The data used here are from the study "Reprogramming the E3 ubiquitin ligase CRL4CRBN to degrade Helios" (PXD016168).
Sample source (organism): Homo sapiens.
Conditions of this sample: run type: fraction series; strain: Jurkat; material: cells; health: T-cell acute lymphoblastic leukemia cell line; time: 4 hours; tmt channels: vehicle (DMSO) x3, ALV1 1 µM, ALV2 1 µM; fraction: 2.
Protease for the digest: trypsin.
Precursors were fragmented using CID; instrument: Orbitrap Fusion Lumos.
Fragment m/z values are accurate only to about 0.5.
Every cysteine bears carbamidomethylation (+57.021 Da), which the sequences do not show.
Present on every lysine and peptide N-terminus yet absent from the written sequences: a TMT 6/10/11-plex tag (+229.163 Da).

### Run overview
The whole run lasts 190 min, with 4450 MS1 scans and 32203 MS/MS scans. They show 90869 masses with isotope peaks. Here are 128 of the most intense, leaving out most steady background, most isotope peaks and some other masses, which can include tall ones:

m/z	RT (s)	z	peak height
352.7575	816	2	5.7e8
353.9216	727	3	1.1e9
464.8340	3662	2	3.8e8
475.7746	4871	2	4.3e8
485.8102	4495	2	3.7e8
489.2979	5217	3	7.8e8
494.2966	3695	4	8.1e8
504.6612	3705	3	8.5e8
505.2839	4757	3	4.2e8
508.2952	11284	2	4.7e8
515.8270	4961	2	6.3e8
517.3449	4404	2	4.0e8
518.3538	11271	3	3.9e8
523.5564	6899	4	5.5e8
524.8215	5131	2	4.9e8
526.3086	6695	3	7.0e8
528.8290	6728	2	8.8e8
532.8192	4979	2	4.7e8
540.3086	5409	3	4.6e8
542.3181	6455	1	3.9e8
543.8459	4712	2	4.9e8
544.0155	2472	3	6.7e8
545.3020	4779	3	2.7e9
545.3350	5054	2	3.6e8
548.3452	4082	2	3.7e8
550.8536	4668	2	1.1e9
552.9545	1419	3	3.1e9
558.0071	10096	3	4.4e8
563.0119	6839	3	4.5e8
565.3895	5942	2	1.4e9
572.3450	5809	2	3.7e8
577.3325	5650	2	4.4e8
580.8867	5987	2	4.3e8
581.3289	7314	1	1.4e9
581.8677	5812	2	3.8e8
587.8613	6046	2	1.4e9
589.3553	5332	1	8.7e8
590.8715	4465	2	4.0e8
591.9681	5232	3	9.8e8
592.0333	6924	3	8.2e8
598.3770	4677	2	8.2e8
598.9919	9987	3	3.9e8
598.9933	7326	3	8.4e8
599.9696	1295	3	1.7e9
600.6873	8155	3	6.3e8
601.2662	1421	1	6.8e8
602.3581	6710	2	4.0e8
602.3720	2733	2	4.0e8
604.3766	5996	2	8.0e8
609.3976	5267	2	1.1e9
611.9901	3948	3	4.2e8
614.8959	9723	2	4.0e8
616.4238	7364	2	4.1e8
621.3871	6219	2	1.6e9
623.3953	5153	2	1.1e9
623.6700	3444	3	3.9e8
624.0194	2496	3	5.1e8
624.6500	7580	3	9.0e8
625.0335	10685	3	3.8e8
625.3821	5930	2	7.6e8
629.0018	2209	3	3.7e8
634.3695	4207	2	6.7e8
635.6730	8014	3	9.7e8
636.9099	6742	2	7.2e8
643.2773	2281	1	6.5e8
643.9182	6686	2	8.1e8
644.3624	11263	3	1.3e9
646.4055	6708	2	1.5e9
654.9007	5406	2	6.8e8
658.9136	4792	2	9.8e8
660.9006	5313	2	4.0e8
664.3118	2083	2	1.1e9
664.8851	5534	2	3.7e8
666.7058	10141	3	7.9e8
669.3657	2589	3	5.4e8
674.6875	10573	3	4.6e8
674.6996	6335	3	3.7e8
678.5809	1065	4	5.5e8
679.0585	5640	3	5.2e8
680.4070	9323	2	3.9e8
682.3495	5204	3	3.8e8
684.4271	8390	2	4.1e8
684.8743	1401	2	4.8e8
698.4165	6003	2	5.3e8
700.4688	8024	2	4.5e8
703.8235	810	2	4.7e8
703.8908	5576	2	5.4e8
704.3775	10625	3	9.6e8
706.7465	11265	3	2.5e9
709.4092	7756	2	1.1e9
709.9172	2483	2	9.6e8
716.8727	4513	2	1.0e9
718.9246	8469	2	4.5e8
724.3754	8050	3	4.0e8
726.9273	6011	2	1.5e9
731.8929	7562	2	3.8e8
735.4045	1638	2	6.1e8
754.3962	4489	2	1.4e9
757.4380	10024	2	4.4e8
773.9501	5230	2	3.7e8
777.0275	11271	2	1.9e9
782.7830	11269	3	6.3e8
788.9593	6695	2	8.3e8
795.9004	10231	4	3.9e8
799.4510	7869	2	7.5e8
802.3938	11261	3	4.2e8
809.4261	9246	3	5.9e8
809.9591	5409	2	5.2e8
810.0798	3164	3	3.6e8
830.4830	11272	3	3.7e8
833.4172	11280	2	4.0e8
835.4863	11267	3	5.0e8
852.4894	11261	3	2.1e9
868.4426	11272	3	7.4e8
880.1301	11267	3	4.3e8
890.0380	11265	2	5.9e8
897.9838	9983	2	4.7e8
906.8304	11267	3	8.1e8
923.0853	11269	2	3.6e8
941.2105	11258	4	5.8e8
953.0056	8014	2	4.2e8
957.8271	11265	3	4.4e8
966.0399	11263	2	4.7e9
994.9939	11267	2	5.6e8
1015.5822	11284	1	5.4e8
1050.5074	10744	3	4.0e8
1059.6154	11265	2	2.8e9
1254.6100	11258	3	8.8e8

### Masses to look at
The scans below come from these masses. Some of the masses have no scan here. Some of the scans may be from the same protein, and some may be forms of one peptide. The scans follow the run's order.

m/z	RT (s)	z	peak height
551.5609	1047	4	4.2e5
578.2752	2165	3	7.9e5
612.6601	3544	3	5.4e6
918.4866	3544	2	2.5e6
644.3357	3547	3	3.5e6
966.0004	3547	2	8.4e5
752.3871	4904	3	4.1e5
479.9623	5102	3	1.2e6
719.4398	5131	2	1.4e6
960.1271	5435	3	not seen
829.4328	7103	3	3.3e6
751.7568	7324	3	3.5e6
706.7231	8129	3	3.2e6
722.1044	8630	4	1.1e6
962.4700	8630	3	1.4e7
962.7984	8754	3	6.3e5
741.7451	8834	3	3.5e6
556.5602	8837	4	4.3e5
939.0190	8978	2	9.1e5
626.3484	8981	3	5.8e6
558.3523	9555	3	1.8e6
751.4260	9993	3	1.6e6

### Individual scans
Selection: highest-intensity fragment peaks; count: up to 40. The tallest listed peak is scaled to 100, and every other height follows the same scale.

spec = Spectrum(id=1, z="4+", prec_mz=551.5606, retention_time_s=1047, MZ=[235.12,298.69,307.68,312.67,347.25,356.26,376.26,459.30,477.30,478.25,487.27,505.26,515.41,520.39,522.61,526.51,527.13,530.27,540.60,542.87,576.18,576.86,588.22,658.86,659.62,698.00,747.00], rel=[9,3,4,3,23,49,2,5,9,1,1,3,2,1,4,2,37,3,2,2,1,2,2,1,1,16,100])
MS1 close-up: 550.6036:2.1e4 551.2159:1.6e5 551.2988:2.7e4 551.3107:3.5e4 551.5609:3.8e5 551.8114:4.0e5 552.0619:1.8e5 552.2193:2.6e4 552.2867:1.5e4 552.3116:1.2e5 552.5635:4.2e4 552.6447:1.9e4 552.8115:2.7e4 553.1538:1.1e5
Peptide call: RKS[Phospho]ELPQDPHTK - 95%
Protein: Serine/threonine-protein phosphatase 2A 56 kDa regulatory subunit gamma isoform (PPP2R5C, Q13362)
Peak identities: 307.68: y3^2+ | 347.25: y4-H2O^2+ or b4^3+ | 356.26: y4^2+ | 376.26: y1 | 459.30: y2-H2O | 477.30: y2 | 478.25: y2 isotope | 527.13: p-H3PO4^4+ | 698.00: b8-H3PO4^2+ | 747.00: b8^2+

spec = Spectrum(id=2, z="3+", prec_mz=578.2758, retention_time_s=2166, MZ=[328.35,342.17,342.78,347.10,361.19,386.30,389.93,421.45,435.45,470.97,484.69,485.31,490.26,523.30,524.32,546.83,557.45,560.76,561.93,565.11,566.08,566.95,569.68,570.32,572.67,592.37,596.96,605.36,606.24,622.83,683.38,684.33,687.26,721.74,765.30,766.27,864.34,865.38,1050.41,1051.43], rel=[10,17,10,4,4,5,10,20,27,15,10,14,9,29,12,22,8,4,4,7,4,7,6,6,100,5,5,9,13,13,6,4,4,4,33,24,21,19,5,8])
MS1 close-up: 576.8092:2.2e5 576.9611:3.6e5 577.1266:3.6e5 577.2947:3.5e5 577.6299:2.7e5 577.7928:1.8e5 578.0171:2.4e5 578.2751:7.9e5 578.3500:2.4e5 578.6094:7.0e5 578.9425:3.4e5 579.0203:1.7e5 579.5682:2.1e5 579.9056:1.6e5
Peptide call: GVHCWVCDESVR - 99%
Protein: DNA primase small subunit (PRIM1, P49642)
Peak identities: 342.17: b4^2+ | 361.19: y3 | 386.30: b2 | 435.45: b5^2+ | 484.69: b6^2+ | 490.26: y4 | 523.30: b3 | 524.32: b3 isotope | 572.67: p-H2O^3+ | 605.36: y5 | 606.24: y9^2+ | 683.38: b4 | 687.26: b9^2+ | 765.30: y6 | 864.34: y7 | 1050.41: y8

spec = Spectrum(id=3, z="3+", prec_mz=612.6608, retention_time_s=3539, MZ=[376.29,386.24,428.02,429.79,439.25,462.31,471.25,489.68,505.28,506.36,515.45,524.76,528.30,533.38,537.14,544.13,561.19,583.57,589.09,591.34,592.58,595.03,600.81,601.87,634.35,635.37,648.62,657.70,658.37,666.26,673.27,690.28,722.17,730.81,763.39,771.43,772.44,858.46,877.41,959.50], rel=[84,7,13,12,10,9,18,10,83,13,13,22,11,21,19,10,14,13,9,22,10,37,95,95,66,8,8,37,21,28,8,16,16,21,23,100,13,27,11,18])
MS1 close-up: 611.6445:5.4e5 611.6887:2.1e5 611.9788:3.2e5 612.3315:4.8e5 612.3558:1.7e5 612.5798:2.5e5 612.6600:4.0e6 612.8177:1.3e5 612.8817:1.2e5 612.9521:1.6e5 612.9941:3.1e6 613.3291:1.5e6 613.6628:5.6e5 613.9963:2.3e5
Peptide call: ELDAISTNEEEK - 99%
Protein: DNA primase small subunit (PRIM1, P49642)
Peak identities: 376.29: y1 | 386.24: b5^2+ | 429.79: b6^2+ | 439.25: y5^2+ | 471.25: b7-H2O^2+ | 489.68: y6^2+ | 505.28: y2 | 506.36: y2 isotope | 528.30: b8-H2O^2+ | 533.38: y7^2+ | 601.87: b9^2+ | 634.35: y3 | 635.37: y3 isotope | 658.37: b4 | 666.26: b10^2+ | 763.39: y4 | 771.43: b5 | 772.44: b5 isotope | 858.46: b6 | 877.41: y5 | 959.50: b7

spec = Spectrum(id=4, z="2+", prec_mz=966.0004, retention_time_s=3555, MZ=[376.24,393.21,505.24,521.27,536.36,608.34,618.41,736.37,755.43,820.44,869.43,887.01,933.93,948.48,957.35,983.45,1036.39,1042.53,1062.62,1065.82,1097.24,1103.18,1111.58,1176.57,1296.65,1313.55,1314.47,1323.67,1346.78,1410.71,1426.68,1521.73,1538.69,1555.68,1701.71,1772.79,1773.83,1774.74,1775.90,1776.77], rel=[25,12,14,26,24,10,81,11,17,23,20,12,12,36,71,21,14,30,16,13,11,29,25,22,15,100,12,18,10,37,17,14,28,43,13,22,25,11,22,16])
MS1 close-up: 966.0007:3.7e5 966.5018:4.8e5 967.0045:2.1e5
Peptide call: YQSFNNQSDLEK - 99%
Protein: DNA primase small subunit (PRIM1, P49642)
Peak identities: 376.24: y1 | 393.21: b1 | 505.24: y2 | 521.27: b2 | 608.34: b3 | 618.41: y3 | 755.43: b4 | 820.44: y5 | 869.43: b5 | 948.48: y6 | 957.35: p-H2O^2+ | 983.45: b6 | 1062.62: y7 | 1111.58: b7 | 1176.57: y8 | 1296.65: b9-NH3 | 1313.55: b9 | 1314.47: b9 isotope | 1323.67: y9 | 1410.71: y10 | 1426.68: b10 | 1521.73: y11-NH3 | 1538.69: y11 or b11-NH3 | 1555.68: b11

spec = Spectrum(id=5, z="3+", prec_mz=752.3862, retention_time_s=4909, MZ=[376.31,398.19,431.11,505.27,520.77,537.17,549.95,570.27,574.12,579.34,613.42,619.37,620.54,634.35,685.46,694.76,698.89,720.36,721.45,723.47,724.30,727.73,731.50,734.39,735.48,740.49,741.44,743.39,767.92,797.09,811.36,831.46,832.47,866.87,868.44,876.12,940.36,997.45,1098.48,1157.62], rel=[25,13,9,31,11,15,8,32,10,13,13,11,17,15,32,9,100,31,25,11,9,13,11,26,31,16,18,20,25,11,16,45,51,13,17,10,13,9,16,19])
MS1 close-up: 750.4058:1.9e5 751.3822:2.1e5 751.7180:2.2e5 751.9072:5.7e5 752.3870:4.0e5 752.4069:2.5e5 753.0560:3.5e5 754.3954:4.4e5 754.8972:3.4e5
Peptide call: GQVVENN[Deamidated]SVTEFSEEK - 50% or GQVVEN[Deamidated]NSVTEFSEEK - 35% or GQ[Deamidated]VVENNSVTEFSEEK - 5%
These differ only in where the modification sits.
Protein: Serine/threonine-protein kinase RIO2 (RIOK2, Q9BVS4)
Peak identities for the first candidate: 376.31: y1 | 398.19: b2-NH3 | 505.27: y2 | 520.77: b8-H2O^2+ | 549.95: y7^2+ | 570.27: b9-H2O^2+ | 579.34: b9^2+ | 613.42: b4 | 634.35: y3 | 685.46: b11-H2O^2+ | 767.92: b12^2+ | 811.36: b13^2+ | 866.87: b14-H2O^2+ | 868.44: y5 | 876.12: b14^2+ | 940.36: b15^2+ | 997.45: y6 | 1098.48: y7 | 1157.62: b9

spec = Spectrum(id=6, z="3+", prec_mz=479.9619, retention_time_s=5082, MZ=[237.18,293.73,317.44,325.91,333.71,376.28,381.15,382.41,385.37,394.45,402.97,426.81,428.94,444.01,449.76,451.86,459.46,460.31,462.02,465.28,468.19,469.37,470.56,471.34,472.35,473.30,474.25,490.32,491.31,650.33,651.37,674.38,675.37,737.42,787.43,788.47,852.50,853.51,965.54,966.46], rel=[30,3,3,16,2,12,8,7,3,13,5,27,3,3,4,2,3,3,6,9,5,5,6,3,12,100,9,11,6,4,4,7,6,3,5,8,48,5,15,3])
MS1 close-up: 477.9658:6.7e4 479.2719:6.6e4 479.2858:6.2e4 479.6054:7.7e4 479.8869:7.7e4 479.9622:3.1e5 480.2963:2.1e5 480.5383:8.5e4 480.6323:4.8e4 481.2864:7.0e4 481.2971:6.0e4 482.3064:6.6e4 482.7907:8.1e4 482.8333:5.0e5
Peptide call: EIPPADIPK - 99%
Protein: NF-kappa-B-repressing factor (NKRF, O15226)
Peak identities: 237.18: y2^2+ | 293.73: y3^2+ | 333.71: b4^2+ | 376.28: y1 | 472.35: b2 | 473.30: y2 | 474.25: y2 isotope | 737.42: b5 | 852.50: b6 | 853.51: b6 isotope | 965.54: b7

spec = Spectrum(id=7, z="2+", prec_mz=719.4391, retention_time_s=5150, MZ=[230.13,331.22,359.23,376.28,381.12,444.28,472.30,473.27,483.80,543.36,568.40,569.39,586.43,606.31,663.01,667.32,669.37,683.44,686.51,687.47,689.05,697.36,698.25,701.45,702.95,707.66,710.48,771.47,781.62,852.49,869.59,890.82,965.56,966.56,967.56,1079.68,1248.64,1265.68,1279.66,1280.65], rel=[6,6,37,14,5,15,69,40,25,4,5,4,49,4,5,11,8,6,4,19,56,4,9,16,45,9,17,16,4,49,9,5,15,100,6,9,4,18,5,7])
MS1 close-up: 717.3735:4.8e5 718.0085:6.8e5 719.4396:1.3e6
Same neutral mass as scan 6, at another charge. Recurring here: scan 6's b2, b6, b7 and y1.
Peptide call: EIPPADIPK - 99%
Protein: NF-kappa-B-repressing factor (NKRF, O15226)
Peak identities: 331.22: a1 | 359.23: b1 | 376.28: y1 | 444.28: a2 | 472.30: b2 | 483.80: y7^2+ | 568.40: y3-H2O | 586.43: y3 | 683.44: y4-H2O | 701.45: y4 | 710.48: p-H2O^2+ | 852.49: b6 | 869.59: y6 | 965.56: b7 | 966.56: y7 | 967.56: y7 isotope | 1079.68: y8

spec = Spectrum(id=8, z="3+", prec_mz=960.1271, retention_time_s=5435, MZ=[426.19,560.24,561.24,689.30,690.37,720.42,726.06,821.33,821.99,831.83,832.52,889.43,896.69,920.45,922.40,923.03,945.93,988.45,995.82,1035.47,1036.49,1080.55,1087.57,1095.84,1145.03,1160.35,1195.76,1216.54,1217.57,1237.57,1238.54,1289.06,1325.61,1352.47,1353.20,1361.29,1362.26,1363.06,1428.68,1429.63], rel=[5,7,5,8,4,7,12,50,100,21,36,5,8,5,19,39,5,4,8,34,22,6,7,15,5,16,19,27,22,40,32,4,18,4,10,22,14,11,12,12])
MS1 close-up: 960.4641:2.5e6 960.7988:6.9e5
Peptide call: PYTETVDSDGRPDEVVAEEAWQR - 99%
Protein: Ubiquitin carboxyl-terminal hydrolase 19 (USP19, O94966)
Peak identities: 560.24: y4 | 689.30: y5 | 690.37: y5 isotope | 720.42: b4 | 726.06: b11^2+ | 821.33: y14^2+ or b5 | 831.83: b13^2+ | 889.43: y7 | 896.69: b14^2+ | 920.45: b6 | 922.40: y16^2+ | 945.93: b15^2+ | 988.45: y8 | 995.82: b16^2+ | 1035.47: b7 | 1036.49: b7 isotope | 1087.57: y9 | 1095.84: b18^2+ | 1160.35: b19^2+ | 1195.76: b20^2+ | 1216.54: y10 | 1217.57: y10 isotope | 1237.57: b9 | 1238.54: b9 isotope | 1289.06: b21^2+ | 1352.47: b22^2+ | 1428.68: y12 | 1429.63: y12 isotope

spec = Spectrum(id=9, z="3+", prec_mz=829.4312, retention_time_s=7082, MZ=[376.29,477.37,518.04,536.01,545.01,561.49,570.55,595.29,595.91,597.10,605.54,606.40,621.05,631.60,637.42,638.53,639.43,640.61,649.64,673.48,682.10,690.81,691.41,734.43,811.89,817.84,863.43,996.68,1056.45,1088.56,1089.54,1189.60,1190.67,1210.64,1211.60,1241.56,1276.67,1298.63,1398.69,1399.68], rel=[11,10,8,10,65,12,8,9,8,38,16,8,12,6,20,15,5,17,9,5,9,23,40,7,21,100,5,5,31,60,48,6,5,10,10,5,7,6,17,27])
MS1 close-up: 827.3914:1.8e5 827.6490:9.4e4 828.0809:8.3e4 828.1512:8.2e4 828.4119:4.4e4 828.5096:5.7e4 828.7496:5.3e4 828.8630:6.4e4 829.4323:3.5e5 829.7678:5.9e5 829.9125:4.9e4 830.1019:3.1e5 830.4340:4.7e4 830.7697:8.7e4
Peptide call: LFFPSSSGSASTPQEEQTK - 99%
Protein: Ubiquitin carboxyl-terminal hydrolase 19 (USP19, O94966)
Peak identities: 376.29: y1 | 477.37: y2 | 545.01: y7^2+ | 561.49: b9-H2O^2+ | 570.55: b9^2+ | 595.29: y8^2+ | 597.10: b10-H2O^2+ | 605.54: y3 | 606.40: y3 isotope | 637.42: b3 | 640.61: b11-H2O^2+ | 649.64: b11^2+ | 690.81: b12-H2O^2+ | 863.43: y5 | 996.68: b17-H2O^2+ | 1056.45: b18^2+ | 1088.56: y7 | 1089.54: y7 isotope | 1189.60: y8 | 1190.67: y8 isotope | 1210.64: b10 | 1276.67: y9 | 1398.69: b12

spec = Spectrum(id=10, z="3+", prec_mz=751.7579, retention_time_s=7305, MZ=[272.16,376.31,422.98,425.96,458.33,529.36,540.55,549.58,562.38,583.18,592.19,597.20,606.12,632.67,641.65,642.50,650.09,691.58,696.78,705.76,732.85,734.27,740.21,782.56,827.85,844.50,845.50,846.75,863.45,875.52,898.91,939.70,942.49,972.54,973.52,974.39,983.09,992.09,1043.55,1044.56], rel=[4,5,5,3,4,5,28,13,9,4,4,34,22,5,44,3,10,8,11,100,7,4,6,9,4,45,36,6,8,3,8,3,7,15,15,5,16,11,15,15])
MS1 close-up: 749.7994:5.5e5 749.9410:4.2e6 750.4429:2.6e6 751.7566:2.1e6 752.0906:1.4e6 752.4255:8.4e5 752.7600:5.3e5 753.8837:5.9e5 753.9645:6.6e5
Peptide call: LSHISTAGTLAQPFAASVPR - 99%
Protein: Microtubule organization protein AKNA (AKNA, Q7Z591)
Peak identities: 272.16: y2 | 422.98: y8^2+ | 458.33: y4 | 529.36: y5 | 540.55: b9-H2O^2+ | 549.58: b9^2+ | 597.20: b10-H2O^2+ | 606.12: b10^2+ | 641.65: b11^2+ | 696.78: b12-H2O^2+ or b12-NH3^2+ | 705.76: b12^2+ | 844.50: y8 | 863.45: b15^2+ | 939.70: b7 | 972.54: y9 | 1043.55: y10

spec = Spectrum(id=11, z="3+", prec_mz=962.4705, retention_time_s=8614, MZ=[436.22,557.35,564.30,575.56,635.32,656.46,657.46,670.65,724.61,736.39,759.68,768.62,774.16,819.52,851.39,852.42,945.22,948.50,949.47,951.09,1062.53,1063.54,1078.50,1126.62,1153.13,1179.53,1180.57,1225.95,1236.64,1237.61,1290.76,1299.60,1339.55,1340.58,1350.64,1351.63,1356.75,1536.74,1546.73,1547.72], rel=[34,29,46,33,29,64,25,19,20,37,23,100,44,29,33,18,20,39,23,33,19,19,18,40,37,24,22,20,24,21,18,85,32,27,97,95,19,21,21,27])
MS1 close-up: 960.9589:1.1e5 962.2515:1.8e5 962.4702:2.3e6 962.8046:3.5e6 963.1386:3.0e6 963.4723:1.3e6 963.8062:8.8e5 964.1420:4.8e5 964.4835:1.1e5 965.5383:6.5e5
Peptide call: DLVVYENSSNPVCTLNDTAQFNR - 99%
Protein: NF-kappa-B-repressing factor (NKRF, O15226)
Peak identities: 436.22: y3 | 557.35: b3 | 564.30: y4 | 635.32: y5 | 656.46: b4 | 657.46: b4 isotope | 670.65: y11^2+ | 724.61: b11^2+ | 736.39: y6 | 768.62: y13^2+ | 774.16: b12^2+ | 819.52: b5 | 851.39: y7 | 852.42: y7 isotope | 948.50: b6 | 949.47: b6 isotope | 1062.53: b7 | 1078.50: y9 | 1179.53: y10 | 1180.57: y10 isotope | 1225.95: b20^2+ | 1236.64: b9 | 1237.61: b9 isotope | 1299.60: b21^2+ | 1339.55: y11 | 1340.58: y11 isotope | 1350.64: b10 | 1351.63: b10 isotope | 1546.73: b12

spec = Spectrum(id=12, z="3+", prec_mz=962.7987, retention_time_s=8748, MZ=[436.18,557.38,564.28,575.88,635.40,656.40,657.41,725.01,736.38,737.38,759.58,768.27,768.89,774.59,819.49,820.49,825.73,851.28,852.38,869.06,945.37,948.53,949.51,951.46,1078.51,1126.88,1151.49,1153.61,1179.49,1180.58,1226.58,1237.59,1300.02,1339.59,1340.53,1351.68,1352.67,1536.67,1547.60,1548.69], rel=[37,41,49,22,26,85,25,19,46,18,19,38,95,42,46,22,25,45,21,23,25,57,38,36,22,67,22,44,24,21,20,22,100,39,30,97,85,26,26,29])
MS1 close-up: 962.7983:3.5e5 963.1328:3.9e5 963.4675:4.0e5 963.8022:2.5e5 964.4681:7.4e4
Compared with scan 11, this peptide measures about 0.98 Da heavier. Recurring here: scan 11's y4, y5, y6, y7, y9, y10, y11 and y13^2+.
Peptide call: DLVVYEN[Deamidated]SSNPVCTLNDTAQFNR - 70% or DLVVYENSSN[Deamidated]PVCTLNDTAQFNR - 10%
These differ only in where the modification sits.
Protein: NF-kappa-B-repressing factor (NKRF, O15226), if the peptide is right
Peak identities for the first candidate: 436.18: y3 | 557.38: b3 | 564.28: y4 | 575.88: b8^2+ | 635.40: y5 | 656.40: b4 | 657.41: b4 isotope | 725.01: b11^2+ | 736.38: y6 | 737.38: y6 isotope | 759.58: y13-H2O^2+ | 768.27: y13^2+ | 774.59: b12^2+ | 819.49: b5 | 820.49: b5 isotope | 825.73: y14^2+ | 851.28: y7 | 852.38: y7 isotope | 869.06: y15^2+ | 948.53: b6 | 949.51: b6 isotope | 1078.51: y9 | 1126.88: b18^2+ | 1179.49: y10 | 1180.58: y10 isotope | 1237.59: b9 | 1300.02: b21^2+ | 1339.59: y11 | 1340.53: y11 isotope | 1351.68: b10 | 1352.67: b10 isotope

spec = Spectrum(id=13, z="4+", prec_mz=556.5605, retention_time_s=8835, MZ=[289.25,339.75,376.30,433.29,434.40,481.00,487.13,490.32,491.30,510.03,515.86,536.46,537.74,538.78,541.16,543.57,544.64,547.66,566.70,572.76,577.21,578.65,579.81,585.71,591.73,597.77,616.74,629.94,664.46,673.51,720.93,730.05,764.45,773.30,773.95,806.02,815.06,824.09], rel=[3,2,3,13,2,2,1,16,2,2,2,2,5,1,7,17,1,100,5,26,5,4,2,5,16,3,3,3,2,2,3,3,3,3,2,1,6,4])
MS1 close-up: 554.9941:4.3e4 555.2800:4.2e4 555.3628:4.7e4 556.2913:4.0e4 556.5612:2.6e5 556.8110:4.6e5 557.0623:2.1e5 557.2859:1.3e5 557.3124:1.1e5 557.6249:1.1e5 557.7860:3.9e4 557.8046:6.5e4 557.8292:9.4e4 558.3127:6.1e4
Peptide call: QELFHQFVSLSTSGGK - 99%
Protein: HEAT repeat-containing protein 1 (HEATR1, Q9H583)
Peak identities: 376.30: y1 | 433.29: y2 | 434.40: y2 isotope | 490.32: y3 | 491.30: y3 isotope | 577.21: y4 | 629.94: b8^2+ | 824.09: b12^2+

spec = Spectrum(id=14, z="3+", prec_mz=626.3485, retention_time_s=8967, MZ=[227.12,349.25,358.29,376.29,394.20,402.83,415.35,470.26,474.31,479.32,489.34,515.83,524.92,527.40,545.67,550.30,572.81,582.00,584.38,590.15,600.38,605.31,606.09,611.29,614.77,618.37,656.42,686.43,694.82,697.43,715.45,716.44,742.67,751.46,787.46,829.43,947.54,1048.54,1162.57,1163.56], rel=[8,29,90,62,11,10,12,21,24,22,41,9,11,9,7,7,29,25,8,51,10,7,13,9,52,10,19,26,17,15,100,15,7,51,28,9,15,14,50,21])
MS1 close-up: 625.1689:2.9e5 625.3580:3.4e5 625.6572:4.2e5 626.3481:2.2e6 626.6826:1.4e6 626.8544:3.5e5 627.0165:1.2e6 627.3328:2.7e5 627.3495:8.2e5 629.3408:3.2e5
Peptide call: LEALMCTNPEIK - 99%
Protein: Constitutive coactivator of peroxisome proliferator-activated receptor gamma (FAM120B, Q96EK7)
Peak identities: 358.29: y1-H2O or y4^2+ | 376.29: y1 | 394.20: b5^2+ | 415.35: y5^2+ | 474.31: b6^2+ | 489.34: y2 | 515.83: b7-H2O^2+ | 524.92: b7^2+ | 545.67: y7^2+ | 572.81: b8-H2O^2+ | 582.00: b8^2+ | 600.38: y3-H2O | 611.29: y8^2+ | 618.37: y3 | 656.42: b4 | 697.43: y4-H2O | 715.45: y4 | 716.44: y4 isotope | 742.67: b11-H2O^2+ | 751.46: b11^2+ | 787.46: b5 | 829.43: y5 | 947.54: b6 | 1048.54: b7 | 1162.57: b8 | 1163.56: b8 isotope

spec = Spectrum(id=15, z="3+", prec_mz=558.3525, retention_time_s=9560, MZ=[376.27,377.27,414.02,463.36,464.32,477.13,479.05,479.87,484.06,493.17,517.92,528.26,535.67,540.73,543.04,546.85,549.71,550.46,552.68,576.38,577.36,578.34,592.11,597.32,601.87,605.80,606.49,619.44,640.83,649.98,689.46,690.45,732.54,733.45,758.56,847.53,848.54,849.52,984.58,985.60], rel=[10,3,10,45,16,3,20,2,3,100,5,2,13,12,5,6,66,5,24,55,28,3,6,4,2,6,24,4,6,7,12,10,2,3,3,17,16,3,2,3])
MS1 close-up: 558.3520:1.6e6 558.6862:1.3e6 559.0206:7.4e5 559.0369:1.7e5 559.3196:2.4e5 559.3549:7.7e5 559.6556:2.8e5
Peptide call: YLIIDHLISK - 99%
Protein: HEAT repeat-containing protein 1 (HEATR1, Q9H583)
Peak identities: 376.27: y1 | 377.27: y1 isotope | 414.02: y5^2+ | 463.36: y2 | 464.32: y2 isotope | 493.17: b6^2+ | 549.71: b7^2+ | 552.68: p-H2O^3+ | 576.38: y3 | 605.80: b8^2+ | 619.44: b3 | 689.46: y4 | 732.54: b4 | 847.53: b5 | 984.58: b6

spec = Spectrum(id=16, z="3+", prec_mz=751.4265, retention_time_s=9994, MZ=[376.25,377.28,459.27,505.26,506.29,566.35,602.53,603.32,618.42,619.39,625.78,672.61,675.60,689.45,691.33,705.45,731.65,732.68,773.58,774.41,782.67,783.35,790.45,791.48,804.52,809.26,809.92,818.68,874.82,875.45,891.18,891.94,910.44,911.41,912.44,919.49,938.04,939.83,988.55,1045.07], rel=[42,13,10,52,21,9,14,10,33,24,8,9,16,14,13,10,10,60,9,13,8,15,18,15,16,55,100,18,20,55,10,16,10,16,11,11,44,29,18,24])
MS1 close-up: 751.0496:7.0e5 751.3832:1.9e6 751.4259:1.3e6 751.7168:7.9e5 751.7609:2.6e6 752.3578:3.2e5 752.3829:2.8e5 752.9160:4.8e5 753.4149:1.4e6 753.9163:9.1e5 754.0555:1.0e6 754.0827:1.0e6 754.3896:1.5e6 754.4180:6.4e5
Peptide call: ELYAGM[Oxidation]PTIQITALEK - 99%
Protein: HEAT repeat-containing protein 1 (HEATR1, Q9H583)
Peak identities: 376.25: y1 | 377.28: y1 isotope | 505.26: y2 | 506.29: y2 isotope | 602.53: b9-H2O^2+ | 618.42: y3 | 675.60: b10^2+ | 689.45: y4 | 774.41: y12^2+ | 782.67: b12^2+ | 790.45: y5 | 809.92: y13^2+ | 891.18: y14^2+ | 910.44: b6

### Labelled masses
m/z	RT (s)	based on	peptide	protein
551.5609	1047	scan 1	RKS[Phospho]ELPQDPHTK	PPP2R5C
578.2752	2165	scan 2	GVHCWVCDESVR	PRIM1
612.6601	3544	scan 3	ELDAISTNEEEK	PRIM1
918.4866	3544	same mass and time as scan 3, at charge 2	ELDAISTNEEEK	PRIM1
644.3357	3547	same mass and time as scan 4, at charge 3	YQSFNNQSDLEK	PRIM1
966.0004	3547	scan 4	YQSFNNQSDLEK	PRIM1
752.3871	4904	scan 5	GQVVENN[Deamidated]SVTEFSEEK (site uncertain)	RIOK2
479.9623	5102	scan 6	EIPPADIPK	NKRF
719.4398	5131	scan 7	EIPPADIPK	NKRF
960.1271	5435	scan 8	PYTETVDSDGRPDEVVAEEAWQR	USP19
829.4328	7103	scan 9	LFFPSSSGSASTPQEEQTK	USP19
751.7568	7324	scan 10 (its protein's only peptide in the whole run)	LSHISTAGTLAQPFAASVPR	AKNA (rests on one peptide)
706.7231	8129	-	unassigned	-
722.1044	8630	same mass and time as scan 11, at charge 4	DLVVYENSSNPVCTLNDTAQFNR	NKRF
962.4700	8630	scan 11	DLVVYENSSNPVCTLNDTAQFNR	NKRF
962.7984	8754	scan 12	DLVVYEN[Deamidated]SSNPVCTLNDTAQFNR (uncertain)	NKRF, if the peptide is right
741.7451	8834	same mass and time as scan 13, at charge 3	QELFHQFVSLSTSGGK	HEATR1
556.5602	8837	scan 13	QELFHQFVSLSTSGGK	HEATR1
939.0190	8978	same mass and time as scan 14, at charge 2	LEALMCTNPEIK	FAM120B
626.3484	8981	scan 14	LEALMCTNPEIK	FAM120B
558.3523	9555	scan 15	YLIIDHLISK	HEATR1
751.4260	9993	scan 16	ELYAGM[Oxidation]PTIQITALEK	HEATR1

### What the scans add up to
- Scans 2, 3 and 4: 3 peptides of DNA primase small subunit (PRIM1, P49642). These scans cover residues 57-68, 164-175 and 356-367 of its 420 residues.
- Scans 6, 7 and 11: 2 peptides of NF-kappa-B-repressing factor (NKRF, O15226). These scans cover residues 223-231 and 441-463 of its 690 residues. Scan 12 may belong here too.
- Scans 8 and 9: 2 peptides of Ubiquitin carboxyl-terminal hydrolase 19 (USP19, O94966). These scans cover residues 80-98 and 611-633 of its 1318 residues.
- Scans 13, 15 and 16: 3 peptides of HEAT repeat-containing protein 1 (HEATR1, Q9H583). These scans cover residues 457-472, 953-962 and 1094-1109 of its 2144 residues.